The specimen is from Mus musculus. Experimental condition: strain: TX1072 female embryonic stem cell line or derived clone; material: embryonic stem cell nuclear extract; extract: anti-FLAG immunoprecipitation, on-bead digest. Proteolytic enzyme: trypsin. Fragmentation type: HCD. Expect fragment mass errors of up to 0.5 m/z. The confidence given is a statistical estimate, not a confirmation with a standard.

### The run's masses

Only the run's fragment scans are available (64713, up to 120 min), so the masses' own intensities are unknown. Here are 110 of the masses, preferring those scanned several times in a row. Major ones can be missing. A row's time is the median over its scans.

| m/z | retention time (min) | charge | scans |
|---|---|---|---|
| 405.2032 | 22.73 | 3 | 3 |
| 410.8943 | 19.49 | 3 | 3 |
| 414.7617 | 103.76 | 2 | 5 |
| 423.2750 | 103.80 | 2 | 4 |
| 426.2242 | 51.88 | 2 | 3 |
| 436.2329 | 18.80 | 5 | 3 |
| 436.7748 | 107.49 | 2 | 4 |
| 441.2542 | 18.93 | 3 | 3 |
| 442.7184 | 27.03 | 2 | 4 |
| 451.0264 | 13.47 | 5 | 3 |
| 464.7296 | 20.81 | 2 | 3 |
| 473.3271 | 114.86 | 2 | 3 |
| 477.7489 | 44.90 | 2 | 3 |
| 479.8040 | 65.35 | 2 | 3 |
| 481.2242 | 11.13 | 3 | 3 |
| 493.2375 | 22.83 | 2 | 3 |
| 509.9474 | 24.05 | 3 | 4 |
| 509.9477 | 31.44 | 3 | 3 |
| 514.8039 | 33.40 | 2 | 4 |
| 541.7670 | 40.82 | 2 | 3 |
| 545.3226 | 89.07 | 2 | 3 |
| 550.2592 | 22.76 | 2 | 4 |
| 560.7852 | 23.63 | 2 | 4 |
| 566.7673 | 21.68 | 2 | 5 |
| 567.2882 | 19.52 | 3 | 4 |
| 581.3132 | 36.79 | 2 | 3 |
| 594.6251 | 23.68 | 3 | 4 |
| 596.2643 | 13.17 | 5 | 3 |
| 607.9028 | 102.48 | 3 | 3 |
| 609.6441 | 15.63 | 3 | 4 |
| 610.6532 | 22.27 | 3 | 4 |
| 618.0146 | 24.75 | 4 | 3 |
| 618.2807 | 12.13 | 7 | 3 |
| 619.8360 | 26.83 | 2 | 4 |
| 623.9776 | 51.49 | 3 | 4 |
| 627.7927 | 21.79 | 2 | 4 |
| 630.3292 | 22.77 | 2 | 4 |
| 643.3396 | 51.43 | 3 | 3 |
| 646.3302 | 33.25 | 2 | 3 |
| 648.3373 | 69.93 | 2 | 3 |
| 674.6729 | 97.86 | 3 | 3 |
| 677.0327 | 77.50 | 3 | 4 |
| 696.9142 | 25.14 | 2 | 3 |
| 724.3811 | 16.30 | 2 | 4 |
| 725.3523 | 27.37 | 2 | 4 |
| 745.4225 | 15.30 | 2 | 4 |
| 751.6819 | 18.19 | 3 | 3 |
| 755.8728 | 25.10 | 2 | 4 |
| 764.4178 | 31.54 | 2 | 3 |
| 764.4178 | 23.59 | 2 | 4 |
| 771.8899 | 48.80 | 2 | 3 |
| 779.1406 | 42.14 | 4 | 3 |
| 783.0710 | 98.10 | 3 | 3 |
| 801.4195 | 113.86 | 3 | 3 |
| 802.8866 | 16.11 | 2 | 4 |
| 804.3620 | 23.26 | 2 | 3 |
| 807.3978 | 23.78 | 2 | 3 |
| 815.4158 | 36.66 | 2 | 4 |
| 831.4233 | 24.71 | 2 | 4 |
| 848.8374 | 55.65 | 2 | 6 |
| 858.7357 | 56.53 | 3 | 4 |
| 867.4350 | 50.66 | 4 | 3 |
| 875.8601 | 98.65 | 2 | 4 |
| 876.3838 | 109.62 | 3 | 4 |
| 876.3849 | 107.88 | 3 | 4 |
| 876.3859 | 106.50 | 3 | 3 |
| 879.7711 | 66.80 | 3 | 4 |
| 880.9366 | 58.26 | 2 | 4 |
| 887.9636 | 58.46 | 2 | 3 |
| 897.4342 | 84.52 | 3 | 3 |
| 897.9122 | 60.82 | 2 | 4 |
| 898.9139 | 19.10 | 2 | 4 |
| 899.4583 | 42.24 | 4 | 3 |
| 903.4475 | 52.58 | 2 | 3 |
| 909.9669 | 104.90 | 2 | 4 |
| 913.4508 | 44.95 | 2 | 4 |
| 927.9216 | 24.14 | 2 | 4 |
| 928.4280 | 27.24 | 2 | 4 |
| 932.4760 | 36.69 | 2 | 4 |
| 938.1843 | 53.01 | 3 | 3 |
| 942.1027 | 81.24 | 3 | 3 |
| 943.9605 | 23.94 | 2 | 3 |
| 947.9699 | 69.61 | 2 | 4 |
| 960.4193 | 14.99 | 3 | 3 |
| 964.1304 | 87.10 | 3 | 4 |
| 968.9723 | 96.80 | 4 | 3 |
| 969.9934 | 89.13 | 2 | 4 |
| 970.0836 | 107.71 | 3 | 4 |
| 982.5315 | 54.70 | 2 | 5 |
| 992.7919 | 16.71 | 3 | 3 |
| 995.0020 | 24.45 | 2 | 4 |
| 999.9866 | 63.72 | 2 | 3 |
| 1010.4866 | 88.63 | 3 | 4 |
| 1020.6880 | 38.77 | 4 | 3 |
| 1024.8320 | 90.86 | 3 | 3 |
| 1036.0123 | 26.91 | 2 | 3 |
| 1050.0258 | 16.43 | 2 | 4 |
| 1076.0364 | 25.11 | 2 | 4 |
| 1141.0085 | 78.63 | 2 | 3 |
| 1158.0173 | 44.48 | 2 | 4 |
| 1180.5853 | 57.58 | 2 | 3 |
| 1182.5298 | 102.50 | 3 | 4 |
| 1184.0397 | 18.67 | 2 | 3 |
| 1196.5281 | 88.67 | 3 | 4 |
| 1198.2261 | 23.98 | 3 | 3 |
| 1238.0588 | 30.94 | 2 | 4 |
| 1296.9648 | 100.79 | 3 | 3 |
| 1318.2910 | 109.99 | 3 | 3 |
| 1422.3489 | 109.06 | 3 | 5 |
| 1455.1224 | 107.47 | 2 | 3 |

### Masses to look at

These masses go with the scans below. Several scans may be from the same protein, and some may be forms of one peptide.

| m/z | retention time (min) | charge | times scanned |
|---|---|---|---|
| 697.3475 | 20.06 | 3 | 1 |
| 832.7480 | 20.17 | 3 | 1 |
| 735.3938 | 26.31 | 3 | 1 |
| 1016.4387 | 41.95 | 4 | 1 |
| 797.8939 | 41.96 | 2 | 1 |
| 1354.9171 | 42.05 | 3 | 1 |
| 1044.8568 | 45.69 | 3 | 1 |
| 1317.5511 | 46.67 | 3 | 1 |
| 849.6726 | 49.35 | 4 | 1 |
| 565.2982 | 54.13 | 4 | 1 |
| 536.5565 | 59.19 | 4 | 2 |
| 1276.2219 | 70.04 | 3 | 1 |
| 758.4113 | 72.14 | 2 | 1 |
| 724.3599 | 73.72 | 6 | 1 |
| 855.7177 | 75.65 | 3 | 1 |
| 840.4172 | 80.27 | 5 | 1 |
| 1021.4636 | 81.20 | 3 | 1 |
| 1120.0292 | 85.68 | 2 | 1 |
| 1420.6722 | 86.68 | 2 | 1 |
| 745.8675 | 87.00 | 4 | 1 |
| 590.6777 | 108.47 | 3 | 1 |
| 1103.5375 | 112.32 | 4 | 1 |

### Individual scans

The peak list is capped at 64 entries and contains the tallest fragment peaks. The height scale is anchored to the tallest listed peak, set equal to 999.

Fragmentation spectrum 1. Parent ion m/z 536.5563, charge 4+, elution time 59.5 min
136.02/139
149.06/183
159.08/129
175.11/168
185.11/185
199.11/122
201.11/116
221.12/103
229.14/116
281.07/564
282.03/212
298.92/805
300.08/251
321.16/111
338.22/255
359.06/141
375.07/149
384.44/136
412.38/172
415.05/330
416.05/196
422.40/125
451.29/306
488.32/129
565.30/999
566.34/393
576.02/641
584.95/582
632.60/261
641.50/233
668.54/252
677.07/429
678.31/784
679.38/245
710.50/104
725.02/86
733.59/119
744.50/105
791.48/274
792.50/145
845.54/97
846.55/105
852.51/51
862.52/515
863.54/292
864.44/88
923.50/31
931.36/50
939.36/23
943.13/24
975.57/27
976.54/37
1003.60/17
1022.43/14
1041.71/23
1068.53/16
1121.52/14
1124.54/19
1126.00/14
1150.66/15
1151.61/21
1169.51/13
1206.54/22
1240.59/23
Call: no peptide assigned

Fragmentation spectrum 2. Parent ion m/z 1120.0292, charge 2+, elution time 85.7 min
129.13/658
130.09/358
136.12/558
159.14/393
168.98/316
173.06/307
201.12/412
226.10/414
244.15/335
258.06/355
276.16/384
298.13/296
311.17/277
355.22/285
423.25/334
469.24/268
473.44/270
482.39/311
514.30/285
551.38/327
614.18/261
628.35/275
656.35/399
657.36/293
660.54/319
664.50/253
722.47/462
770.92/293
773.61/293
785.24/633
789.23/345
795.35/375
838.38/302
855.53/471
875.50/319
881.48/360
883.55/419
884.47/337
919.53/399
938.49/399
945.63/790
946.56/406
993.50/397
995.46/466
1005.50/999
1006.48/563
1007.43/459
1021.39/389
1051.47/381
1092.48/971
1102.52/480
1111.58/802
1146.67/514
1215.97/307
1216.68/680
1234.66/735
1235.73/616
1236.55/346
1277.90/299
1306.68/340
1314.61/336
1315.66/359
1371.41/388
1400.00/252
Call: FSDTRPWDPLNDMIQFEK (confidence 0.99)
Protein: Oxysterol-binding protein-related protein 8 (Osbpl8, B9EJ86)
What each peak is:
129.13/658 = y1-H2O
130.09/358 = ?
136.12/558 = ?
159.14/393 = immonium W
168.98/316 = ?
173.06/307 = ?
201.12/412 = ?
226.10/414 = ?
244.15/335 = ?
258.06/355 = ?
276.16/384 = y2
298.13/296 = ?
311.17/277 = ?
355.22/285 = ?
423.25/334 = y3
469.24/268 = ?
473.44/270 = ?
482.39/311 = ?
514.30/285 = ?
551.38/327 = y4
614.18/261 = ?
628.35/275 = ?
656.35/399 = ?
657.36/293 = ?
660.54/319 = ?
664.50/253 = y5
722.47/462 = ?
770.92/293 = ?
773.61/293 = ?
785.24/633 = ?
789.23/345 = ?
795.35/375 = y6
838.38/302 = ?
855.53/471 = ?
875.50/319 = ?
881.48/360 = ?
883.55/419 = ?
884.47/337 = ?
919.53/399 = ?
938.49/399 = ?
945.63/790 = y15²⁺
946.56/406 = ?
993.50/397 = ?
995.46/466 = ?
1005.50/999 = b8
1006.48/563 = b8 iso1
1007.43/459 = ?
1021.39/389 = ?
1051.47/381 = ?
1092.48/971 = ?
1102.52/480 = b9
1111.58/802 = ?
1146.67/514 = ?
1215.97/307 = ?
1216.68/680 = ?
1234.66/735 = y10
1235.73/616 = y10 iso1
1236.55/346 = ?
1277.90/299 = ?
1306.68/340 = ?
1314.61/336 = ?
1315.66/359 = ?
1371.41/388 = ?
1400.00/252 = ?

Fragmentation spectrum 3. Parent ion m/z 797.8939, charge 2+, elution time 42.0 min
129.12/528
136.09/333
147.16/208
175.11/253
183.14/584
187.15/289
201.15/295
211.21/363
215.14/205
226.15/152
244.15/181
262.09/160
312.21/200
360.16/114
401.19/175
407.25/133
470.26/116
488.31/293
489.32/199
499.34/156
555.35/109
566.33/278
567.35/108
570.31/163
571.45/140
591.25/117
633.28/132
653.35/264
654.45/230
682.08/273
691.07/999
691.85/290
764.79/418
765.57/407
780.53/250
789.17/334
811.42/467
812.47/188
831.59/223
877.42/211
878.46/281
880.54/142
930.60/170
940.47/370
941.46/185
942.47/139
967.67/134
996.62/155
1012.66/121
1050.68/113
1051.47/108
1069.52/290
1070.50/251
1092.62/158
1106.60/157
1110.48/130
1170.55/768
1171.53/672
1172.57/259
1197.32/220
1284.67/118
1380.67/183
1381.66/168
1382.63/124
Call: ITPITEESASPMYR (confidence 0.99)
Protein: Connector enhancer of kinase suppressor of ras 3 (Cnksr3, Q8BMA3)
What each peak is:
129.12/528 = ?
136.09/333 = immonium Y
147.16/208 = ?
175.11/253 = y1
183.14/584 = ?
187.15/289 = a2
201.15/295 = ?
211.21/363 = ?
215.14/205 = b2
226.15/152 = ?
244.15/181 = ?
262.09/160 = ?
312.21/200 = b3
360.16/114 = ?
401.19/175 = ?
407.25/133 = b4-H2O
470.26/116 = ?
488.31/293 = ?
489.32/199 = ?
499.34/156 = ?
555.35/109 = ?
566.33/278 = y4
567.35/108 = y4 iso1
570.31/163 = ?
571.45/140 = ?
591.25/117 = ?
633.28/132 = ?
653.35/264 = y5
654.45/230 = ?
682.08/273 = ?
691.07/999 = y12²⁺
691.85/290 = ?
764.79/418 = ?
765.57/407 = ?
780.53/250 = ?
789.17/334 = prec-H2O²⁺
811.42/467 = y7
812.47/188 = y7 iso1
831.59/223 = ?
877.42/211 = ?
878.46/281 = ?
880.54/142 = ?
930.60/170 = ?
940.47/370 = y8
941.46/185 = y8 iso1
942.47/139 = ?
967.67/134 = ?
996.62/155 = ?
1012.66/121 = ?
1050.68/113 = ?
1051.47/108 = ?
1069.52/290 = y9
1070.50/251 = y9 iso1
1092.62/158 = ?
1106.60/157 = ?
1110.48/130 = ?
1170.55/768 = y10
1171.53/672 = y10 iso1
1172.57/259 = ?
1197.32/220 = ?
1284.67/118 = ?
1380.67/183 = y12
1381.66/168 = y12 iso1
1382.63/124 = ?

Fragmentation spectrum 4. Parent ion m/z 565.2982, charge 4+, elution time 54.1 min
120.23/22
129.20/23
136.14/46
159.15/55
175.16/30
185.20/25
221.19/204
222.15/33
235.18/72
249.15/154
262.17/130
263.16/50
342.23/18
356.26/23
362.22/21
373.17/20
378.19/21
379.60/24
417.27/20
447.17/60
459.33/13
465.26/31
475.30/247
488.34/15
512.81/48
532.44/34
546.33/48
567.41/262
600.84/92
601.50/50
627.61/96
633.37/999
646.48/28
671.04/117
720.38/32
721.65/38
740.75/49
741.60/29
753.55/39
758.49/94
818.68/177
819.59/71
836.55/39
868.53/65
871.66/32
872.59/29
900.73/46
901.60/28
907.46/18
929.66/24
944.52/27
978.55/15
Call: TFLPGAGNEVLELRRPMDSR (confidence 0.90)
Protein: DENN domain-containing protein 2B (Dennd2b, Q924W7)
What each peak is:
120.23/22 = immonium F
129.20/23 = ?
136.14/46 = ?
159.15/55 = ?
175.16/30 = y1
185.20/25 = ?
221.19/204 = a2
222.15/33 = ?
235.18/72 = ?
249.15/154 = b2
262.17/130 = y2
263.16/50 = ?
342.23/18 = ?
356.26/23 = ?
362.22/21 = b3
373.17/20 = ?
378.19/21 = ?
379.60/24 = ?
417.27/20 = ?
447.17/60 = ?
459.33/13 = b4
465.26/31 = ?
475.30/247 = ?
488.34/15 = ?
512.81/48 = ?
532.44/34 = ?
546.33/48 = ?
567.41/262 = ?
600.84/92 = y16³⁺
601.50/50 = ?
627.61/96 = ?
633.37/999 = y17³⁺
646.48/28 = ?
671.04/117 = y18³⁺
720.38/32 = ?
721.65/38 = ?
740.75/49 = ?
741.60/29 = ?
753.55/39 = ?
758.49/94 = b8
818.68/177 = b15-H2O²⁺
819.59/71 = ?
836.55/39 = y14²⁺
868.53/65 = ?
871.66/32 = ?
872.59/29 = ?
900.73/46 = y16²⁺
901.60/28 = ?
907.46/18 = ?
929.66/24 = ?
944.52/27 = ?
978.55/15 = ?

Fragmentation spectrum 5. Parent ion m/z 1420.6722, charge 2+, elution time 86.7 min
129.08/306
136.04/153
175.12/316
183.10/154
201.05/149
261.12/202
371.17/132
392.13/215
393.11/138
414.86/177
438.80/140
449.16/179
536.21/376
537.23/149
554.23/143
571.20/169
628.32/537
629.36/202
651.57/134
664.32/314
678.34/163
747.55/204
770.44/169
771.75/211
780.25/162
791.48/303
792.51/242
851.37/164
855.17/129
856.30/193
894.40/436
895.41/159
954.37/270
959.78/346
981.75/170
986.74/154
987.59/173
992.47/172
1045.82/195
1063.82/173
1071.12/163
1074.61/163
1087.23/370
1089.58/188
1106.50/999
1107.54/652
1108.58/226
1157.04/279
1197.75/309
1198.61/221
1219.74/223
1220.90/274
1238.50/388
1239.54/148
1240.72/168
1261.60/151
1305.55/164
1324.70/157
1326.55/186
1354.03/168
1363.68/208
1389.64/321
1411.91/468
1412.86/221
Call: GLFEQRVEQYLEELPDTEQSGMNK (confidence 0.99)
Protein: DENN domain-containing protein 2B (Dennd2b, Q924W7)
What each peak is:
129.08/306 = y1-H2O
136.04/153 = immonium Y
175.12/316 = ?
183.10/154 = ?
201.05/149 = ?
261.12/202 = y2
371.17/132 = ?
392.13/215 = y3
393.11/138 = ?
414.86/177 = ?
438.80/140 = ?
449.16/179 = y4
536.21/376 = y5
537.23/149 = y5 iso1
554.23/143 = ?
571.20/169 = ?
628.32/537 = ?
629.36/202 = ?
651.57/134 = ?
664.32/314 = y6
678.34/163 = ?
747.55/204 = ?
770.44/169 = ?
771.75/211 = ?
780.25/162 = ?
791.48/303 = ?
792.51/242 = ?
851.37/164 = ?
855.17/129 = ?
856.30/193 = ?
894.40/436 = y8
895.41/159 = y8 iso1
954.37/270 = ?
959.78/346 = b8
981.75/170 = ?
986.74/154 = ?
987.59/173 = ?
992.47/172 = y9-NH3
1045.82/195 = ?
1063.82/173 = ?
1071.12/163 = ?
1074.61/163 = ?
1087.23/370 = ?
1089.58/188 = ?
1106.50/999 = y10
1107.54/652 = y10 iso1
1108.58/226 = ?
1157.04/279 = ?
1197.75/309 = y20²⁺
1198.61/221 = ?
1219.74/223 = y11
1220.90/274 = ?
1238.50/388 = ?
1239.54/148 = ?
1240.72/168 = ?
1261.60/151 = ?
1305.55/164 = ?
1324.70/157 = ?
1326.55/186 = ?
1354.03/168 = ?
1363.68/208 = b11
1389.64/321 = ?
1411.91/468 = prec-H2O²⁺
1412.86/221 = ?

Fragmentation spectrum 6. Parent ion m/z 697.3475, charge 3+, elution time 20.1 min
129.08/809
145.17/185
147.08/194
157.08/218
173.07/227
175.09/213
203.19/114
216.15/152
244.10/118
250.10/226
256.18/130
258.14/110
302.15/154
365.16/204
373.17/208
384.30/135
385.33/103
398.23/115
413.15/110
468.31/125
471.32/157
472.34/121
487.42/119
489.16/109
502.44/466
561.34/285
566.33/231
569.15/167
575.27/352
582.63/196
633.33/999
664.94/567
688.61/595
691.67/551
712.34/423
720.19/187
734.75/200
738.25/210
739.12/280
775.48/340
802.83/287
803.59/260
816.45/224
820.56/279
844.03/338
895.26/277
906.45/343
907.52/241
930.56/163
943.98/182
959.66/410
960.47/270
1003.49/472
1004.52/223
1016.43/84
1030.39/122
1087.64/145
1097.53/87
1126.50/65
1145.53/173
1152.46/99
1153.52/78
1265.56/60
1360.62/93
Call: ATEALKSEEKPMDVSAMPR (confidence 0.99)
Protein: Centrosomal protein of 170 kDa (Cep170, Q6A065)
What each peak is:
129.08/809 = ?
145.17/185 = a2
147.08/194 = ?
157.08/218 = ?
173.07/227 = b2
175.09/213 = y1
203.19/114 = ?
216.15/152 = ?
244.10/118 = ?
250.10/226 = ?
256.18/130 = ?
258.14/110 = ?
302.15/154 = b3
365.16/204 = ?
373.17/208 = b4
384.30/135 = ?
385.33/103 = ?
398.23/115 = ?
413.15/110 = ?
468.31/125 = b5-H2O
471.32/157 = b9-H2O²⁺
472.34/121 = ?
487.42/119 = ?
489.16/109 = ?
502.44/466 = y9²⁺
561.34/285 = y5
566.33/231 = y10²⁺
569.15/167 = ?
575.27/352 = ?
582.63/196 = ?
633.33/999 = ?
664.94/567 = ?
688.61/595 = ?
691.67/551 = prec-H2O³⁺
712.34/423 = ?
720.19/187 = ?
734.75/200 = ?
738.25/210 = ?
739.12/280 = y13²⁺
775.48/340 = y7
802.83/287 = y14²⁺
803.59/260 = ?
816.45/224 = ?
820.56/279 = ?
844.03/338 = ?
895.26/277 = y16²⁺
906.45/343 = y8
907.52/241 = y8 iso1
930.56/163 = ?
943.98/182 = ?
959.66/410 = y17²⁺
960.47/270 = ?
1003.49/472 = y9
1004.52/223 = y9 iso1
1016.43/84 = ?
1030.39/122 = ?
1087.64/145 = b10
1097.53/87 = ?
1126.50/65 = ?
1145.53/173 = ?
1152.46/99 = ?
1153.52/78 = ?
1265.56/60 = ?
1360.62/93 = ?

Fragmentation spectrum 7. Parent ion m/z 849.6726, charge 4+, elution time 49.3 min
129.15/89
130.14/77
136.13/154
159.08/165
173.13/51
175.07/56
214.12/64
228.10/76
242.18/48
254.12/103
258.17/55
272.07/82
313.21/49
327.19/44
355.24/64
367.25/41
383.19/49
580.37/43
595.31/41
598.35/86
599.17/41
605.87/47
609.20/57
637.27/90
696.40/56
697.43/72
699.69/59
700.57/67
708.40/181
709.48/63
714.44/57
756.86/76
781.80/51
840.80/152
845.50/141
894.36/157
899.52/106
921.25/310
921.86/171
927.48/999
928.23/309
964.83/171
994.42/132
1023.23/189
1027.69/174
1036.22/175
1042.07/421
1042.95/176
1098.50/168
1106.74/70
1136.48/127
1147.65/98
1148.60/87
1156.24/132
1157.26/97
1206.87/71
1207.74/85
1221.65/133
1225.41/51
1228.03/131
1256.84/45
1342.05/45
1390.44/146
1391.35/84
Call: ASLGSSLPGLVNQTDKEKGISSDSESVASCNSVK isolated at M+1 (confidence 0.85)
Protein: Neuron navigator 2 (Nav2, V9GXT3)
What each peak is:
129.15/89 = y1-H2O
130.14/77 = ?
136.13/154 = ?
159.08/165 = b2
173.13/51 = ?
175.07/56 = ?
214.12/64 = ?
228.10/76 = y2-H2O
242.18/48 = ?
254.12/103 = b3-H2O
258.17/55 = ?
272.07/82 = b3
313.21/49 = ?
327.19/44 = ?
355.24/64 = ?
367.25/41 = ?
383.19/49 = ?
580.37/43 = ?
595.31/41 = ?
598.35/86 = b7-H2O
599.17/41 = b7-H2O iso1
605.87/47 = ?
609.20/57 = ?
637.27/90 = y6
696.40/56 = ?
697.43/72 = ?
699.69/59 = ?
700.57/67 = y14²⁺
708.40/181 = y7
709.48/63 = y7 iso1
714.44/57 = ?
756.86/76 = ?
781.80/51 = ?
840.80/152 = ?
845.50/141 = ?
894.36/157 = y9
899.52/106 = ?
921.25/310 = y27-H2O³⁺
921.86/171 = ?
927.48/999 = y27³⁺
928.23/309 = ?
964.83/171 = y28³⁺
994.42/132 = ?
1023.23/189 = y10 or y30³⁺
1027.69/174 = ?
1036.22/175 = ?
1042.07/421 = b21²⁺ or y31³⁺
1042.95/176 = ?
1098.50/168 = ?
1106.74/70 = ?
1136.48/127 = ?
1147.65/98 = ?
1148.60/87 = ?
1156.24/132 = ?
1157.26/97 = ?
1206.87/71 = ?
1207.74/85 = ?
1221.65/133 = ?
1225.41/51 = y12
1228.03/131 = ?
1256.84/45 = y24²⁺
1342.05/45 = ?
1390.44/146 = y27²⁺
1391.35/84 = ?

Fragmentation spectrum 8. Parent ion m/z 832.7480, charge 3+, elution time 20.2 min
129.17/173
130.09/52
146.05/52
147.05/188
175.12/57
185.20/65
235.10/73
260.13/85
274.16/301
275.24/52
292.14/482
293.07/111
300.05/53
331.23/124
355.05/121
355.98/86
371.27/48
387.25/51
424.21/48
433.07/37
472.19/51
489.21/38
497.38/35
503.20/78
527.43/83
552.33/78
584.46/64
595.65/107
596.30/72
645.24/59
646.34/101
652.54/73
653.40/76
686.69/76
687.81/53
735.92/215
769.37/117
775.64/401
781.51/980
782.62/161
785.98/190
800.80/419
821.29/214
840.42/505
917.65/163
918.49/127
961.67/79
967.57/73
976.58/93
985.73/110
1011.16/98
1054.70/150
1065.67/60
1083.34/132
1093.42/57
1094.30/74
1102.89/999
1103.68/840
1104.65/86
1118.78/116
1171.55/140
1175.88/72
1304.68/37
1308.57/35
Call: unidentified

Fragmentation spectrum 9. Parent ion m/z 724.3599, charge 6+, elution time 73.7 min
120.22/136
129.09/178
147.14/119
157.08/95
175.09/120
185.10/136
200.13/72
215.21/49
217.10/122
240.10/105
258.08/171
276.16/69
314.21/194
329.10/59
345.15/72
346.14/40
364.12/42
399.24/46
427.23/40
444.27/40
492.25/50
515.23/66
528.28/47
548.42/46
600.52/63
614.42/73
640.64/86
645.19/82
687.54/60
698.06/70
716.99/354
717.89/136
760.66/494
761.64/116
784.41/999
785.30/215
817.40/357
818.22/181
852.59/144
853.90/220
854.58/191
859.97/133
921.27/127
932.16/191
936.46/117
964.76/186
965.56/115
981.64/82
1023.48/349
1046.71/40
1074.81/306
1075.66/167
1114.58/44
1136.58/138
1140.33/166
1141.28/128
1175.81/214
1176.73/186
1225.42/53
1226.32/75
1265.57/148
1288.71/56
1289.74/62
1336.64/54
Call: none found

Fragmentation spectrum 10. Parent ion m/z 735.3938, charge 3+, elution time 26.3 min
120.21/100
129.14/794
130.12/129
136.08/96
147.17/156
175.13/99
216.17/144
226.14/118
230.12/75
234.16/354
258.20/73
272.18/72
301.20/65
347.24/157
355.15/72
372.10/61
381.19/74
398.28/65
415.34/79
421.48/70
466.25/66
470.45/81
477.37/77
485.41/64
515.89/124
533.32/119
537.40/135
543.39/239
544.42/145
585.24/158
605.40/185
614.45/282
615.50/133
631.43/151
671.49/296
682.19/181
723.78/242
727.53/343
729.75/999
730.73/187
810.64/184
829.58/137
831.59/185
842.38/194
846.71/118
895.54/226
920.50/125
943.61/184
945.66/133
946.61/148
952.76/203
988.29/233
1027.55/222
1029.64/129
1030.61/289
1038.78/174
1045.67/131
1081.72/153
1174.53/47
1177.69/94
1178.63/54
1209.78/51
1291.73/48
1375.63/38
Call: KTALAENKDHPGLGTPKPDSK (confidence 0.95)
Protein: PWWP domain containing 4C (Pwwp4c, A3KG49)
What each peak is:
120.21/100 = ?
129.14/794 = y1-H2O
130.12/129 = ?
136.08/96 = ?
147.17/156 = y1
175.13/99 = y3²⁺
216.17/144 = y2-H2O
226.14/118 = ?
230.12/75 = b2
234.16/354 = y2
258.20/73 = ?
272.18/72 = ?
301.20/65 = b3
347.24/157 = ?
355.15/72 = ?
372.10/61 = ?
381.19/74 = ?
398.28/65 = ?
415.34/79 = y8²⁺
421.48/70 = ?
466.25/66 = ?
470.45/81 = ?
477.37/77 = ?
485.41/64 = b5
515.89/124 = ?
533.32/119 = ?
537.40/135 = ?
543.39/239 = ?
544.42/145 = ?
585.24/158 = ?
605.40/185 = ?
614.45/282 = b6
615.50/133 = b6 iso1
631.43/151 = ?
671.49/296 = y6
682.19/181 = ?
723.78/242 = ?
727.53/343 = ?
729.75/999 = prec-H2O³⁺
730.73/187 = ?
810.64/184 = ?
829.58/137 = y8
831.59/185 = ?
842.38/194 = ?
846.71/118 = ?
895.54/226 = ?
920.50/125 = ?
943.61/184 = a9 or y18-H2O²⁺
945.66/133 = ?
946.61/148 = ?
952.76/203 = y18²⁺
988.29/233 = y19²⁺
1027.55/222 = ?
1029.64/129 = b20²⁺ or y20-H2O²⁺
1030.61/289 = ?
1038.78/174 = y20²⁺
1045.67/131 = ?
1081.72/153 = ?
1174.53/47 = ?
1177.69/94 = ?
1178.63/54 = ?
1209.78/51 = ?
1291.73/48 = ?
1375.63/38 = b13

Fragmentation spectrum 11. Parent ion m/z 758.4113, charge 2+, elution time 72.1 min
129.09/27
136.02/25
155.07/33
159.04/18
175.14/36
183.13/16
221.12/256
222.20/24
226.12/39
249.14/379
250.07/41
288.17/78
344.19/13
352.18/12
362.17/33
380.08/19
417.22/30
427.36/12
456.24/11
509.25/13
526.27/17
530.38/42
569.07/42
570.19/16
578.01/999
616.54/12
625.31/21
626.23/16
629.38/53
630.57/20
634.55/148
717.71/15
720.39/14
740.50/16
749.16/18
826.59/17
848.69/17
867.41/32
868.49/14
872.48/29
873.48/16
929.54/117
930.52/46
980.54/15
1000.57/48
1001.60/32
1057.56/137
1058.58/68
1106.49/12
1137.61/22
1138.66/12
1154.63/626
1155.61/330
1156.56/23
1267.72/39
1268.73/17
Relative to scan 4, the neutral mass is about 742.36 Da lighter. Recurring here: that scan's b2, b3 and y1.
Call: TFLPGAGNEVLELR (confidence 0.99)
Protein: DENN domain-containing protein 2B (Dennd2b, Q924W7)
What each peak is:
129.09/27 = ?
136.02/25 = ?
155.07/33 = ?
159.04/18 = ?
175.14/36 = y1
183.13/16 = ?
221.12/256 = a2
222.20/24 = ?
226.12/39 = ?
249.14/379 = b2
250.07/41 = ?
288.17/78 = y2
344.19/13 = ?
352.18/12 = ?
362.17/33 = b3
380.08/19 = ?
417.22/30 = y3
427.36/12 = ?
456.24/11 = ?
509.25/13 = ?
526.27/17 = ?
530.38/42 = y4
569.07/42 = ?
570.19/16 = ?
578.01/999 = y11²⁺
616.54/12 = ?
625.31/21 = y12-H2O²⁺
626.23/16 = ?
629.38/53 = y5
630.57/20 = y5 iso1
634.55/148 = y12²⁺
717.71/15 = ?
720.39/14 = ?
740.50/16 = ?
749.16/18 = ?
826.59/17 = ?
848.69/17 = ?
867.41/32 = ?
868.49/14 = ?
872.48/29 = y7
873.48/16 = y7 iso1
929.54/117 = y8
930.52/46 = y8 iso1
980.54/15 = ?
1000.57/48 = y9
1001.60/32 = y9 iso1
1057.56/137 = y10
1058.58/68 = y10 iso1
1106.49/12 = ?
1137.61/22 = y11-NH3
1138.66/12 = y11-NH3 iso1
1154.63/626 = y11
1155.61/330 = y11 iso1
1156.56/23 = ?
1267.72/39 = y12
1268.73/17 = y12 iso1

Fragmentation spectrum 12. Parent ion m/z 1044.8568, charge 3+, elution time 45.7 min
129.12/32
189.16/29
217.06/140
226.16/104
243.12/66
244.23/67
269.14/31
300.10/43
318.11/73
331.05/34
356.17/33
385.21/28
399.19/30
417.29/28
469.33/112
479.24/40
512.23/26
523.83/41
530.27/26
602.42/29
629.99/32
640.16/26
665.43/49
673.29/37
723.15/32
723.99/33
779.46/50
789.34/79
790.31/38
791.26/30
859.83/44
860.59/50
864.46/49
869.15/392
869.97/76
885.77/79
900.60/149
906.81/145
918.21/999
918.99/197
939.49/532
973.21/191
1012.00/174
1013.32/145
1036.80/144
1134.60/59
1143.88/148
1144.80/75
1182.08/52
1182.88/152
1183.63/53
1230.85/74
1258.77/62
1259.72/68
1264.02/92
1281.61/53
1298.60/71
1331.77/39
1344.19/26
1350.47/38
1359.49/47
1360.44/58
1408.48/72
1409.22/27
Call: SETPGNSSSPQLLPPKSS[Phospho]PDPAVNPVPKPK (confidence 0.70); else SETPGNSSSPQLLPPKS[Phospho]SPDPAVNPVPKPK (confidence 0.15)
Protein: DENN domain-containing protein 2B (Dennd2b, Q924W7)
What each peak is (first sequence):
129.12/32 = y1-H2O
189.16/29 = a2
217.06/140 = b2
226.16/104 = y2-H2O
243.12/66 = ?
244.23/67 = y2
269.14/31 = ?
300.10/43 = b3-H2O
318.11/73 = b3
331.05/34 = ?
356.17/33 = ?
385.21/28 = ?
399.19/30 = ?
417.29/28 = ?
469.33/112 = y4
479.24/40 = ?
512.23/26 = ?
523.83/41 = y10²⁺
530.27/26 = ?
602.42/29 = ?
629.99/32 = y12²⁺
640.16/26 = ?
665.43/49 = y6
673.29/37 = b7
723.15/32 = ?
723.99/33 = ?
779.46/50 = y7
789.34/79 = ?
790.31/38 = ?
791.26/30 = ?
859.83/44 = ?
860.59/50 = ?
864.46/49 = ?
869.15/392 = y17-H3PO4²⁺ or y16²⁺
869.97/76 = ?
885.77/79 = ?
900.60/149 = ?
906.81/145 = y26³⁺ or y27-H3PO4³⁺
918.21/999 = y17²⁺
918.99/197 = ?
939.49/532 = y27³⁺
973.21/191 = y28³⁺
1012.00/174 = ?
1013.32/145 = ?
1036.80/144 = ?
1134.60/59 = ?
1143.88/148 = y21²⁺
1144.80/75 = ?
1182.08/52 = ?
1182.88/152 = ?
1183.63/53 = ?
1230.85/74 = y23²⁺
1258.77/62 = y12
1259.72/68 = ?
1264.02/92 = ?
1281.61/53 = b13-NH3
1298.60/71 = b13
1331.77/39 = ?
1344.19/26 = ?
1350.47/38 = ?
1359.49/47 = ?
1360.44/58 = ?
1408.48/72 = ?
1409.22/27 = ?

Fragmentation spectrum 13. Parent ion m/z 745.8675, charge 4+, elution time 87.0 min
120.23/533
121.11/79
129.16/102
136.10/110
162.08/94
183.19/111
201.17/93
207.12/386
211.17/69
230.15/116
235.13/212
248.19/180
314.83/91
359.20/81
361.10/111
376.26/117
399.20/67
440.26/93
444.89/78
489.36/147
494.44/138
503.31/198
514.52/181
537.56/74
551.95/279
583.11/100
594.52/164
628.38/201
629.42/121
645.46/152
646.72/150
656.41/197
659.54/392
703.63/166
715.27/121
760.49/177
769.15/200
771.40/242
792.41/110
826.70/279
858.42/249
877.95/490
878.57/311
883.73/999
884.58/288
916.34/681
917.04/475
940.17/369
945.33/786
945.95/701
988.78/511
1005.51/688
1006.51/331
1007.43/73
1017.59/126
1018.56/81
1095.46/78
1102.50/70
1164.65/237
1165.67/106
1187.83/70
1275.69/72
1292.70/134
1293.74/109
Compared with scan 2, this peptide measures about 741.40 Da heavier. The peaks in common include scan 2's b8 and b9. Shifted by that mass: that scan's y2 to 1017.59 (y9 here), y3 to 1164.65 (y10 here), y4 to 1292.70 (y11 here).
Call: FSDTRPWDPLNDMIQFEKDGVIQTK (confidence 0.99)
Protein: Oxysterol-binding protein-related protein 8 (Osbpl8, B9EJ86)
What each peak is:
120.23/533 = immonium F
121.11/79 = ?
129.16/102 = y1-H2O
136.10/110 = ?
162.08/94 = ?
183.19/111 = ?
201.17/93 = ?
207.12/386 = a2
211.17/69 = ?
230.15/116 = y2-H2O
235.13/212 = b2
248.19/180 = y2
314.83/91 = ?
359.20/81 = y3-NH3
361.10/111 = ?
376.26/117 = y3
399.20/67 = ?
440.26/93 = ?
444.89/78 = y8²⁺
489.36/147 = y4
494.44/138 = ?
503.31/198 = b8²⁺
514.52/181 = ?
537.56/74 = ?
551.95/279 = b9²⁺
583.11/100 = y10²⁺
594.52/164 = ?
628.38/201 = y6-NH3
629.42/121 = ?
645.46/152 = y6
646.72/150 = ?
656.41/197 = ?
659.54/392 = y17³⁺
703.63/166 = y12²⁺
715.27/121 = ?
760.49/177 = y7
769.15/200 = y13²⁺
771.40/242 = ?
792.41/110 = ?
826.70/279 = y14²⁺
858.42/249 = ?
877.95/490 = y22³⁺
878.57/311 = ?
883.73/999 = y15²⁺
884.58/288 = ?
916.34/681 = y23³⁺
917.04/475 = ?
940.17/369 = y16²⁺
945.33/786 = y24³⁺
945.95/701 = b24³⁺
988.78/511 = y17²⁺
1005.51/688 = b8
1006.51/331 = b8 iso1
1007.43/73 = ?
1017.59/126 = y9
1018.56/81 = y9 iso1
1095.46/78 = ?
1102.50/70 = b9
1164.65/237 = y10
1165.67/106 = y10 iso1
1187.83/70 = y20²⁺
1275.69/72 = y11-NH3
1292.70/134 = y11
1293.74/109 = y11 iso1

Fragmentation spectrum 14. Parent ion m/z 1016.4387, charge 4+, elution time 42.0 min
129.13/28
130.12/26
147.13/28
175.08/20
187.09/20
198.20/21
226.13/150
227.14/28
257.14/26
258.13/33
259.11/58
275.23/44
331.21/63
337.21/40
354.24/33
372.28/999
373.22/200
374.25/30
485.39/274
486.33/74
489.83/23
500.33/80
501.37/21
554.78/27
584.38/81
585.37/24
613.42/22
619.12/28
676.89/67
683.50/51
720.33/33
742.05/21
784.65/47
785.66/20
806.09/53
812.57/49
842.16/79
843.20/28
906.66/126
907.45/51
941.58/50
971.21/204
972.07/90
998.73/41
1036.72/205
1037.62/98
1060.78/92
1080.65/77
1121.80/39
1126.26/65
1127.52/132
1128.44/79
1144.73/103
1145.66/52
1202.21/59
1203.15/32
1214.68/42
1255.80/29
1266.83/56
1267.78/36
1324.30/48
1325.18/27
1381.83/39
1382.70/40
Call: KMAPPPKEVEEDSEDEEMSEDEDDSSGEEEVVIPQK (confidence 0.99)
Protein: Nucleolin (Ncl, P09405)
What each peak is:
129.13/28 = y1-H2O
130.12/26 = ?
147.13/28 = y1
175.08/20 = ?
187.09/20 = ?
198.20/21 = ?
226.13/150 = ?
227.14/28 = ?
257.14/26 = y2-H2O
258.13/33 = y2-NH3
259.11/58 = ?
275.23/44 = y2
331.21/63 = b3
337.21/40 = ?
354.24/33 = y3-H2O
372.28/999 = y3
373.22/200 = y3 iso1
374.25/30 = ?
485.39/274 = y4
486.33/74 = y4 iso1
489.83/23 = b9²⁺
500.33/80 = ?
501.37/21 = ?
554.78/27 = ?
584.38/81 = y5
585.37/24 = y5 iso1
613.42/22 = ?
619.12/28 = ?
676.89/67 = ?
683.50/51 = y6
720.33/33 = ?
742.05/21 = ?
784.65/47 = ?
785.66/20 = ?
806.09/53 = ?
812.57/49 = y7
842.16/79 = ?
843.20/28 = ?
906.66/126 = b16²⁺
907.45/51 = ?
941.58/50 = y8
971.21/204 = b17²⁺
972.07/90 = ?
998.73/41 = ?
1036.72/205 = b18²⁺
1037.62/98 = ?
1060.78/92 = ?
1080.65/77 = ?
1121.80/39 = ?
1126.26/65 = ?
1127.52/132 = y10
1128.44/79 = y10 iso1
1144.73/103 = b20²⁺
1145.66/52 = ?
1202.21/59 = b21²⁺
1203.15/32 = ?
1214.68/42 = y11
1255.80/29 = ?
1266.83/56 = ?
1267.78/36 = ?
1324.30/48 = b23²⁺
1325.18/27 = ?
1381.83/39 = ?
1382.70/40 = ?

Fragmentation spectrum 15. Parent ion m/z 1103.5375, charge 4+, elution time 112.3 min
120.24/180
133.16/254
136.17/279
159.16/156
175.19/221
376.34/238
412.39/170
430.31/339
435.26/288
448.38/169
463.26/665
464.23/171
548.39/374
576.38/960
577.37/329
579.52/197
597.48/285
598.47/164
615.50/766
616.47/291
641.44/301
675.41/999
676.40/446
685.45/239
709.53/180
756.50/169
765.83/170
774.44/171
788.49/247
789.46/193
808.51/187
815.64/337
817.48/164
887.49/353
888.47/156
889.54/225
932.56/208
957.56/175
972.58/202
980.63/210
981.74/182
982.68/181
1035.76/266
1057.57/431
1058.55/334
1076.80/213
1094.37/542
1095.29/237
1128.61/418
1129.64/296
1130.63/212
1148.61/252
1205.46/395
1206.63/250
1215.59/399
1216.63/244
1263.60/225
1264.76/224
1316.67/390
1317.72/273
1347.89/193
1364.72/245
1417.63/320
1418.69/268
Call: no confident match

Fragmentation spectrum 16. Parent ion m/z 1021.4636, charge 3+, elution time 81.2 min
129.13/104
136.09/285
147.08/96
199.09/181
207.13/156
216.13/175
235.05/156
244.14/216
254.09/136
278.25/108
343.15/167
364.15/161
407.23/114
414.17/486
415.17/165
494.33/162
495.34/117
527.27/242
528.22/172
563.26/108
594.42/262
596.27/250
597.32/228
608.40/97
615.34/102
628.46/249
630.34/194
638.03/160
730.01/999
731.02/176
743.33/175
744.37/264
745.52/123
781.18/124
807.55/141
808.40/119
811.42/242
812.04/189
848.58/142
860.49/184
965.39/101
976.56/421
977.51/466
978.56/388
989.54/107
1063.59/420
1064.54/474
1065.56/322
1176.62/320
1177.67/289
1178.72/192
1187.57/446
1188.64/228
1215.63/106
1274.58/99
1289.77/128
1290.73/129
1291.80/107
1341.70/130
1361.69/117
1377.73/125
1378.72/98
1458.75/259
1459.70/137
Call: SFEFEDASSLQSLYPSSPTENGTESQPK (confidence 0.90)
Protein: DENN domain-containing protein 2B (Dennd2b, Q924W7)
What each peak is:
129.13/104 = y1-H2O
136.09/285 = immonium Y
147.08/96 = y1
199.09/181 = ?
207.13/156 = a2
216.13/175 = ?
235.05/156 = b2
244.14/216 = y2
254.09/136 = ?
278.25/108 = ?
343.15/167 = ?
364.15/161 = b3
407.23/114 = ?
414.17/486 = ?
415.17/165 = ?
494.33/162 = ?
495.34/117 = ?
527.27/242 = ?
528.22/172 = ?
563.26/108 = ?
594.42/262 = y11²⁺
596.27/250 = ?
597.32/228 = ?
608.40/97 = ?
615.34/102 = ?
628.46/249 = ?
630.34/194 = ?
638.03/160 = y12²⁺
730.01/999 = y14²⁺
731.02/176 = ?
743.33/175 = ?
744.37/264 = ?
745.52/123 = ?
781.18/124 = ?
807.55/141 = ?
808.40/119 = ?
811.42/242 = y15²⁺
812.04/189 = ?
848.58/142 = ?
860.49/184 = y8
965.39/101 = ?
976.56/421 = ?
977.51/466 = ?
978.56/388 = ?
989.54/107 = y9
1063.59/420 = ?
1064.54/474 = ?
1065.56/322 = ?
1176.62/320 = ?
1177.67/289 = ?
1178.72/192 = ?
1187.57/446 = y11
1188.64/228 = y11 iso1
1215.63/106 = ?
1274.58/99 = y12
1289.77/128 = ?
1290.73/129 = ?
1291.80/107 = ?
1341.70/130 = ?
1361.69/117 = y13
1377.73/125 = ?
1378.72/98 = ?
1458.75/259 = y14 or b27²⁺
1459.70/137 = ?

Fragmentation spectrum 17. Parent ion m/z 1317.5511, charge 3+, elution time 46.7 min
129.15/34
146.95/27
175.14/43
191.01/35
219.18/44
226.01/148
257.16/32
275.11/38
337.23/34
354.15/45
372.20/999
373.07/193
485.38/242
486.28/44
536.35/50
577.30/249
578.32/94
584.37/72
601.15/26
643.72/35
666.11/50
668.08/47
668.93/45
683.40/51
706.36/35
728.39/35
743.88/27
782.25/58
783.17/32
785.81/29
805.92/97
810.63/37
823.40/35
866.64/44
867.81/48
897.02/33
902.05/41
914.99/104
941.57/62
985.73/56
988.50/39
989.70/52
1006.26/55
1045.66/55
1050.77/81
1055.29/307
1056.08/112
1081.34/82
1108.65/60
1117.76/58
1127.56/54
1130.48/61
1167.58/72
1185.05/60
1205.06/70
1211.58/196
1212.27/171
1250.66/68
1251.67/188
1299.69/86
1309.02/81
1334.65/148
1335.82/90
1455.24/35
Against scan 14, the neutral mass is about 112.09 Da lighter. Shared peaks include scan 14's y1, y2, y3, y4, y5, y6, y8 and y10. Moved by the same mass, divided by the ion's charge: that scan's b3 to 219.18 (b2 here), b17²⁺ to 914.99 (b16²⁺ here).
Call: M[Oxidation]APPPKEVEEDSEDEEMSEDEDDSSGEEEVVIPQK (confidence 0.90)
Protein: Nucleolin (Ncl, P09405)
What each peak is:
129.15/34 = y1-H2O
146.95/27 = y1
175.14/43 = ?
191.01/35 = a2
219.18/44 = b2
226.01/148 = ?
257.16/32 = y2-H2O
275.11/38 = y2
337.23/34 = ?
354.15/45 = y3-H2O
372.20/999 = y3
373.07/193 = y3 iso1
485.38/242 = y4
486.28/44 = y4 iso1
536.35/50 = ?
577.30/249 = ?
578.32/94 = ?
584.37/72 = y5
601.15/26 = ?
643.72/35 = ?
666.11/50 = ?
668.08/47 = ?
668.93/45 = ?
683.40/51 = y6
706.36/35 = ?
728.39/35 = b13²⁺
743.88/27 = ?
782.25/58 = ?
783.17/32 = ?
785.81/29 = b14²⁺
805.92/97 = ?
810.63/37 = ?
823.40/35 = ?
866.64/44 = b8
867.81/48 = ?
897.02/33 = ?
902.05/41 = ?
914.99/104 = b16²⁺
941.57/62 = y8
985.73/56 = ?
988.50/39 = ?
989.70/52 = ?
1006.26/55 = ?
1045.66/55 = ?
1050.77/81 = ?
1055.29/307 = ?
1056.08/112 = ?
1081.34/82 = ?
1108.65/60 = ?
1117.76/58 = ?
1127.56/54 = y10
1130.48/61 = ?
1167.58/72 = ?
1185.05/60 = ?
1205.06/70 = ?
1211.58/196 = a11
1212.27/171 = ?
1250.66/68 = ?
1251.67/188 = ?
1299.69/86 = ?
1309.02/81 = ?
1334.65/148 = ?
1335.82/90 = ?
1455.24/35 = ?

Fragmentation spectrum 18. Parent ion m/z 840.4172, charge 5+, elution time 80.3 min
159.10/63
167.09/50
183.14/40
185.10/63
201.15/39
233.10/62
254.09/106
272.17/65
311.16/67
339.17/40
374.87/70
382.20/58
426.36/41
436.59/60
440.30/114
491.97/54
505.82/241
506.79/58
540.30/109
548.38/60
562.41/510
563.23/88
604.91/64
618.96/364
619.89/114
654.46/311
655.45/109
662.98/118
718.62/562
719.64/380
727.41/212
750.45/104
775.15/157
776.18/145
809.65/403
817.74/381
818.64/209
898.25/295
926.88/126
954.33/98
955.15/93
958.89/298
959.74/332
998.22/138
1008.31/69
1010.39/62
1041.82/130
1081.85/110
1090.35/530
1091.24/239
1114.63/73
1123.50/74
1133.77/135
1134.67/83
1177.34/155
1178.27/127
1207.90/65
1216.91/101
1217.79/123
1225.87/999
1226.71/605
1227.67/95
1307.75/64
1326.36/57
Call: RHSHDDMMLLAQLSLPSSPSSLNEDSLSTTSELLSSRR (confidence 0.99)
Protein: DENN domain-containing protein 2B (Dennd2b, Q924W7)
What each peak is:
159.10/63 = ?
167.09/50 = ?
183.14/40 = ?
185.10/63 = ?
201.15/39 = ?
233.10/62 = ?
254.09/106 = ?
272.17/65 = ?
311.16/67 = ?
339.17/40 = ?
374.87/70 = b6²⁺
382.20/58 = ?
426.36/41 = ?
436.59/60 = ?
440.30/114 = b7²⁺
491.97/54 = ?
505.82/241 = b8²⁺
506.79/58 = ?
540.30/109 = ?
548.38/60 = ?
562.41/510 = b9²⁺
563.23/88 = ?
604.91/64 = ?
618.96/364 = b10²⁺ or y11²⁺
619.89/114 = ?
654.46/311 = b11²⁺
655.45/109 = ?
662.98/118 = ?
718.62/562 = b12²⁺
719.64/380 = ?
727.41/212 = y20³⁺
750.45/104 = ?
775.15/157 = b13²⁺
776.18/145 = ?
809.65/403 = ?
817.74/381 = y23³⁺
818.64/209 = ?
898.25/295 = y16²⁺
926.88/126 = ?
954.33/98 = ?
955.15/93 = ?
958.89/298 = ?
959.74/332 = ?
998.22/138 = y18²⁺
1008.31/69 = ?
1010.39/62 = b8
1041.82/130 = y19²⁺
1081.85/110 = ?
1090.35/530 = y20²⁺
1091.24/239 = ?
1114.63/73 = ?
1123.50/74 = b9
1133.77/135 = y21²⁺
1134.67/83 = ?
1177.34/155 = y22²⁺
1178.27/127 = ?
1207.90/65 = ?
1216.91/101 = ?
1217.79/123 = ?
1225.87/999 = y23²⁺
1226.71/605 = ?
1227.67/95 = ?
1307.75/64 = b11
1326.36/57 = ?

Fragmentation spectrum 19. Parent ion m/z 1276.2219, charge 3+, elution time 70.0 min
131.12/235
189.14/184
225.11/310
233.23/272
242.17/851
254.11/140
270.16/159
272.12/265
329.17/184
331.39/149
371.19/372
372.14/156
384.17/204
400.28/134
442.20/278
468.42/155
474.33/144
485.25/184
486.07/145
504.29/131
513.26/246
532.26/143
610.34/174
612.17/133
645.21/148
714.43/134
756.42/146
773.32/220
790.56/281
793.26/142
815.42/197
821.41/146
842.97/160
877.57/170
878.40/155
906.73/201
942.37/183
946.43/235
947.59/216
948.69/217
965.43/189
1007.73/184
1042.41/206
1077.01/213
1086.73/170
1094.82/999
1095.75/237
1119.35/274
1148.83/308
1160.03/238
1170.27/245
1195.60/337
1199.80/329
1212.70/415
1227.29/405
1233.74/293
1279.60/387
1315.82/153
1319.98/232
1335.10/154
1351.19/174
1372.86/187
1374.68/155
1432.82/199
Call: LQEAANYSSPQSYDSDSNSNSHHDDILDSSLESTL (confidence 0.60)
Protein: Neuron navigator 2 (Nav2, V9GXT3), if the peptide is right
What each peak is:
131.12/235 = ?
189.14/184 = ?
225.11/310 = b2-NH3
233.23/272 = y2
242.17/851 = b2
254.11/140 = ?
270.16/159 = ?
272.12/265 = ?
329.17/184 = ?
331.39/149 = ?
371.19/372 = b3
372.14/156 = ?
384.17/204 = ?
400.28/134 = ?
442.20/278 = b4
468.42/155 = ?
474.33/144 = ?
485.25/184 = a5
486.07/145 = ?
504.29/131 = ?
513.26/246 = b5
532.26/143 = ?
610.34/174 = b6-NH3
612.17/133 = ?
645.21/148 = ?
714.43/134 = ?
756.42/146 = ?
773.32/220 = b7-NH3
790.56/281 = ?
793.26/142 = ?
815.42/197 = ?
821.41/146 = ?
842.97/160 = ?
877.57/170 = ?
878.40/155 = ?
906.73/201 = ?
942.37/183 = ?
946.43/235 = b9-H2O or y9-H2O
947.59/216 = ?
948.69/217 = ?
965.43/189 = ?
1007.73/184 = ?
1042.41/206 = ?
1077.01/213 = ?
1086.73/170 = ?
1094.82/999 = ?
1095.75/237 = ?
1119.35/274 = ?
1148.83/308 = ?
1160.03/238 = ?
1170.27/245 = ?
1195.60/337 = ?
1199.80/329 = ?
1212.70/415 = ?
1227.29/405 = ?
1233.74/293 = ?
1279.60/387 = ?
1315.82/153 = ?
1319.98/232 = y24²⁺
1335.10/154 = ?
1351.19/174 = ?
1372.86/187 = ?
1374.68/155 = y25-H2O²⁺
1432.82/199 = ?

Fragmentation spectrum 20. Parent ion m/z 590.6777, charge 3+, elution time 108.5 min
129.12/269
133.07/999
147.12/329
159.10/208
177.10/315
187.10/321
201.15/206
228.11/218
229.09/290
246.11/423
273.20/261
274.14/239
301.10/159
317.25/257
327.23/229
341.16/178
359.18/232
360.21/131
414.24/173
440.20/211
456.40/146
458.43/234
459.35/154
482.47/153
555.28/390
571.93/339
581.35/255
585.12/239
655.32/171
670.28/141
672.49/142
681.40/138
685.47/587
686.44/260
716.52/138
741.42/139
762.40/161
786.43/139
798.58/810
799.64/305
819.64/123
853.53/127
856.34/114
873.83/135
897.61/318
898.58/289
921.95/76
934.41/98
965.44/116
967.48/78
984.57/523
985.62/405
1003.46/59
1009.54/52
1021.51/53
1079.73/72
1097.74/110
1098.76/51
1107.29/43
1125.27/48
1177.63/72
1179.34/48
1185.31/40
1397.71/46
Call: GCIVDANLSVLNLVIVK (confidence 0.99)
Protein: Small ribosomal subunit protein eS6 (Rps6, P62754)
What each peak is:
129.12/269 = y1-H2O
133.07/999 = a2
147.12/329 = y1
159.10/208 = ?
177.10/315 = ?
187.10/321 = b4²⁺
201.15/206 = ?
228.11/218 = y2-H2O
229.09/290 = ?
246.11/423 = y2 or a3
273.20/261 = ?
274.14/239 = ?
301.10/159 = ?
317.25/257 = ?
327.23/229 = ?
341.16/178 = y3-H2O
359.18/232 = y3
360.21/131 = ?
414.24/173 = ?
440.20/211 = ?
456.40/146 = ?
458.43/234 = y4
459.35/154 = ?
482.47/153 = ?
555.28/390 = ?
571.93/339 = ?
581.35/255 = ?
585.12/239 = ?
655.32/171 = b7-H2O
670.28/141 = ?
672.49/142 = ?
681.40/138 = ?
685.47/587 = y6
686.44/260 = y6 iso1
716.52/138 = ?
741.42/139 = ?
762.40/161 = ?
786.43/139 = b8
798.58/810 = y7
799.64/305 = y7 iso1
819.64/123 = ?
853.53/127 = ?
856.34/114 = ?
873.83/135 = ?
897.61/318 = y8
898.58/289 = ?
921.95/76 = ?
934.41/98 = ?
965.44/116 = ?
967.48/78 = ?
984.57/523 = y9
985.62/405 = y9 iso1
1003.46/59 = ?
1009.54/52 = ?
1021.51/53 = ?
1079.73/72 = y10-H2O
1097.74/110 = y10
1098.76/51 = y10 iso1
1107.29/43 = ?
1125.27/48 = ?
1177.63/72 = ?
1179.34/48 = ?
1185.31/40 = ?
1397.71/46 = y13

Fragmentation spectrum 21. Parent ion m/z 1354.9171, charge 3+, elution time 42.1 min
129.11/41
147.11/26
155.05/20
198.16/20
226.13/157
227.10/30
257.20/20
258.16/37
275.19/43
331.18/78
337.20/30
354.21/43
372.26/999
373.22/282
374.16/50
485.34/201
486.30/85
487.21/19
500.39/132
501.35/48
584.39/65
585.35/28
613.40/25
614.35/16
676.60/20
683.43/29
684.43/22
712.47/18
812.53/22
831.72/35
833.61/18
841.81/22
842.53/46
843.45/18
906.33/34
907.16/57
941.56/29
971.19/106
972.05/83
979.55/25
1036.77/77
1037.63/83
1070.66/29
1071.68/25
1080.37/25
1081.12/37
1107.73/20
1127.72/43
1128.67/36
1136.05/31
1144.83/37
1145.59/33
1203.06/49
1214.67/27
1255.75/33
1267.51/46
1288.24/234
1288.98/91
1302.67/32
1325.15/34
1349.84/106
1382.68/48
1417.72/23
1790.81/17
Same neutral mass as scan 14, at another charge and at about the same time. Recurring here: scan 14's y2, y3, y4, y5, y6, y7, y8 and y11.
Call: KMAPPPKEVEEDSEDEEMSEDEDDSSGEEEVVIPQK (confidence 0.99)
Protein: Nucleolin (Ncl, P09405)
What each peak is:
129.11/41 = y1-H2O
147.11/26 = y1
155.05/20 = ?
198.16/20 = ?
226.13/157 = ?
227.10/30 = ?
257.20/20 = y2-H2O
258.16/37 = y2-NH3
275.19/43 = y2
331.18/78 = b3
337.20/30 = ?
354.21/43 = y3-H2O
372.26/999 = y3
373.22/282 = y3 iso1
374.16/50 = ?
485.34/201 = y4
486.30/85 = y4 iso1
487.21/19 = ?
500.39/132 = ?
501.35/48 = ?
584.39/65 = y5
585.35/28 = y5 iso1
613.40/25 = ?
614.35/16 = ?
676.60/20 = b12²⁺
683.43/29 = y6
684.43/22 = ?
712.47/18 = ?
812.53/22 = y7
831.72/35 = ?
833.61/18 = ?
841.81/22 = b15²⁺
842.53/46 = ?
843.45/18 = ?
906.33/34 = b16²⁺
907.16/57 = ?
941.56/29 = y8
971.19/106 = b17²⁺
972.05/83 = ?
979.55/25 = ?
1036.77/77 = b18²⁺
1037.63/83 = ?
1070.66/29 = y9
1071.68/25 = y9 iso1
1080.37/25 = ?
1081.12/37 = ?
1107.73/20 = b10
1127.72/43 = ?
1128.67/36 = ?
1136.05/31 = ?
1144.83/37 = ?
1145.59/33 = ?
1203.06/49 = ?
1214.67/27 = y11
1255.75/33 = ?
1267.51/46 = ?
1288.24/234 = ?
1288.98/91 = ?
1302.67/32 = ?
1325.15/34 = ?
1349.84/106 = ?
1382.68/48 = ?
1417.72/23 = ?
1790.81/17 = ?

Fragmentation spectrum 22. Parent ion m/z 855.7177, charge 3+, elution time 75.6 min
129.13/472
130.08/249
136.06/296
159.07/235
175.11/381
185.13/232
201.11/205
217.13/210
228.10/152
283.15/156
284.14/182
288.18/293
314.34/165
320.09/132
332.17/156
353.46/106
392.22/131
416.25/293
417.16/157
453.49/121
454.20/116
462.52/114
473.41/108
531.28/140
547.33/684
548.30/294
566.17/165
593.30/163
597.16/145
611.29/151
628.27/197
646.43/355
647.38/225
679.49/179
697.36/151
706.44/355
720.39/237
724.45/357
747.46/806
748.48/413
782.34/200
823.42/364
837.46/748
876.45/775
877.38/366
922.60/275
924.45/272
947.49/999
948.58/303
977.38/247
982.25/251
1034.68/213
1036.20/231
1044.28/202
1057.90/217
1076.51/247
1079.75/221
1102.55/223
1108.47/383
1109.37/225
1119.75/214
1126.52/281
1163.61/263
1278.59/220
Call: NAHSNSLISECMDSEAETVMQLR (confidence 0.99)
Protein: Neuron navigator 2 (Nav2, V9GXT3)
What each peak is:
129.13/472 = ?
130.08/249 = ?
136.06/296 = ?
159.07/235 = ?
175.11/381 = y1
185.13/232 = ?
201.11/205 = ?
217.13/210 = ?
228.10/152 = ?
283.15/156 = ?
284.14/182 = ?
288.18/293 = y2
314.34/165 = ?
320.09/132 = ?
332.17/156 = ?
353.46/106 = ?
392.22/131 = b4-H2O
416.25/293 = y3
417.16/157 = ?
453.49/121 = ?
454.20/116 = ?
462.52/114 = ?
473.41/108 = ?
531.28/140 = ?
547.33/684 = y4
548.30/294 = y4 iso1
566.17/165 = ?
593.30/163 = b6-H2O
597.16/145 = ?
611.29/151 = b6
628.27/197 = ?
646.43/355 = y5
647.38/225 = ?
679.49/179 = ?
697.36/151 = ?
706.44/355 = ?
720.39/237 = ?
724.45/357 = b7
747.46/806 = y6
748.48/413 = y6 iso1
782.34/200 = ?
823.42/364 = ?
837.46/748 = b8
876.45/775 = y7
877.38/366 = y7 iso1
922.60/275 = ?
924.45/272 = b9
947.49/999 = y8
948.58/303 = y8 iso1
977.38/247 = ?
982.25/251 = ?
1034.68/213 = ?
1036.20/231 = ?
1044.28/202 = ?
1057.90/217 = ?
1076.51/247 = y9
1079.75/221 = ?
1102.55/223 = ?
1108.47/383 = ?
1109.37/225 = ?
1119.75/214 = ?
1126.52/281 = ?
1163.61/263 = y10
1278.59/220 = y11

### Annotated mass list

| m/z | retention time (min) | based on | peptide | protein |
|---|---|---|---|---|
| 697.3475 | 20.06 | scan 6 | ATEALKSEEKPMDVSAMPR | Cep170 |
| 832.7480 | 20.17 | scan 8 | no label | - |
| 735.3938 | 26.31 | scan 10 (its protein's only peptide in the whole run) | KTALAENKDHPGLGTPKPDSK | Pwwp4c (rests on one peptide) |
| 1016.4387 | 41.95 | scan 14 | KMAPPPKEVEEDSEDEEMSEDEDDSSGEEEVVIPQK | Ncl |
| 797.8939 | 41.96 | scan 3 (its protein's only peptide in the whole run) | ITPITEESASPMYR | Cnksr3 (rests on one peptide) |
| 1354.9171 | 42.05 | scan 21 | KMAPPPKEVEEDSEDEEMSEDEDDSSGEEEVVIPQK | Ncl |
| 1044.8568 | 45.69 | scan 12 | SETPGNSSSPQLLPPKSS[Phospho]PDPAVNPVPKPK (site uncertain) | Dennd2b |
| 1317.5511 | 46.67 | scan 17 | M[Oxidation]APPPKEVEEDSEDEEMSEDEDDSSGEEEVVIPQK | Ncl |
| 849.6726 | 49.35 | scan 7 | ASLGSSLPGLVNQTDKEKGISSDSESVASCNSVK isolated at M+1 | Nav2 |
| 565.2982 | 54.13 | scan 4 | TFLPGAGNEVLELRRPMDSR | Dennd2b |
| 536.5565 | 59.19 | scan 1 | no label | - |
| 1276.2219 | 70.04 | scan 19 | LQEAANYSSPQSYDSDSNSNSHHDDILDSSLESTL (uncertain) | Nav2, if the peptide is right |
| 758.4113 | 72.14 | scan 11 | TFLPGAGNEVLELR | Dennd2b |
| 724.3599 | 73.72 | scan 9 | no label | - |
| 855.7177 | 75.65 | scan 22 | NAHSNSLISECMDSEAETVMQLR | Nav2 |
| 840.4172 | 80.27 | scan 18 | RHSHDDMMLLAQLSLPSSPSSLNEDSLSTTSELLSSRR | Dennd2b |
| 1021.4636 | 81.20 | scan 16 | SFEFEDASSLQSLYPSSPTENGTESQPK | Dennd2b |
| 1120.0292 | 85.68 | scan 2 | FSDTRPWDPLNDMIQFEK | Osbpl8 |
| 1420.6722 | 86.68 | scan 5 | GLFEQRVEQYLEELPDTEQSGMNK | Dennd2b |
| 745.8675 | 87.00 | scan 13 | FSDTRPWDPLNDMIQFEKDGVIQTK | Osbpl8 |
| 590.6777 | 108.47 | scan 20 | GCIVDANLSVLNLVIVK | Rps6 |
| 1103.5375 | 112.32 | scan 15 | no label | - |

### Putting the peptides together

- Scans 2 and 13: 2 peptides of Oxysterol-binding protein-related protein 8 (Osbpl8, B9EJ86). These scans cover residues 745-769 of its 889 residues.
- Scans 4, 5, 11, 12, 16 and 18: 6 peptides of DENN domain-containing protein 2B (Dennd2b, Q924W7). These scans cover residues 359-388, 446-473, 569-606, 846-865 and 1095-1118 of its 1134 residues.
- Scans 7 and 22: 2 peptides of Neuron navigator 2 (Nav2, V9GXT3). These scans cover residues 1180-1213 and 1769-1791 of its 2371 residues. Scan 19 may belong here too.
- Scans 14, 17 and 21: 2 peptides of Nucleolin (Ncl, P09405). These scans cover residues 16-51 of its 707 residues.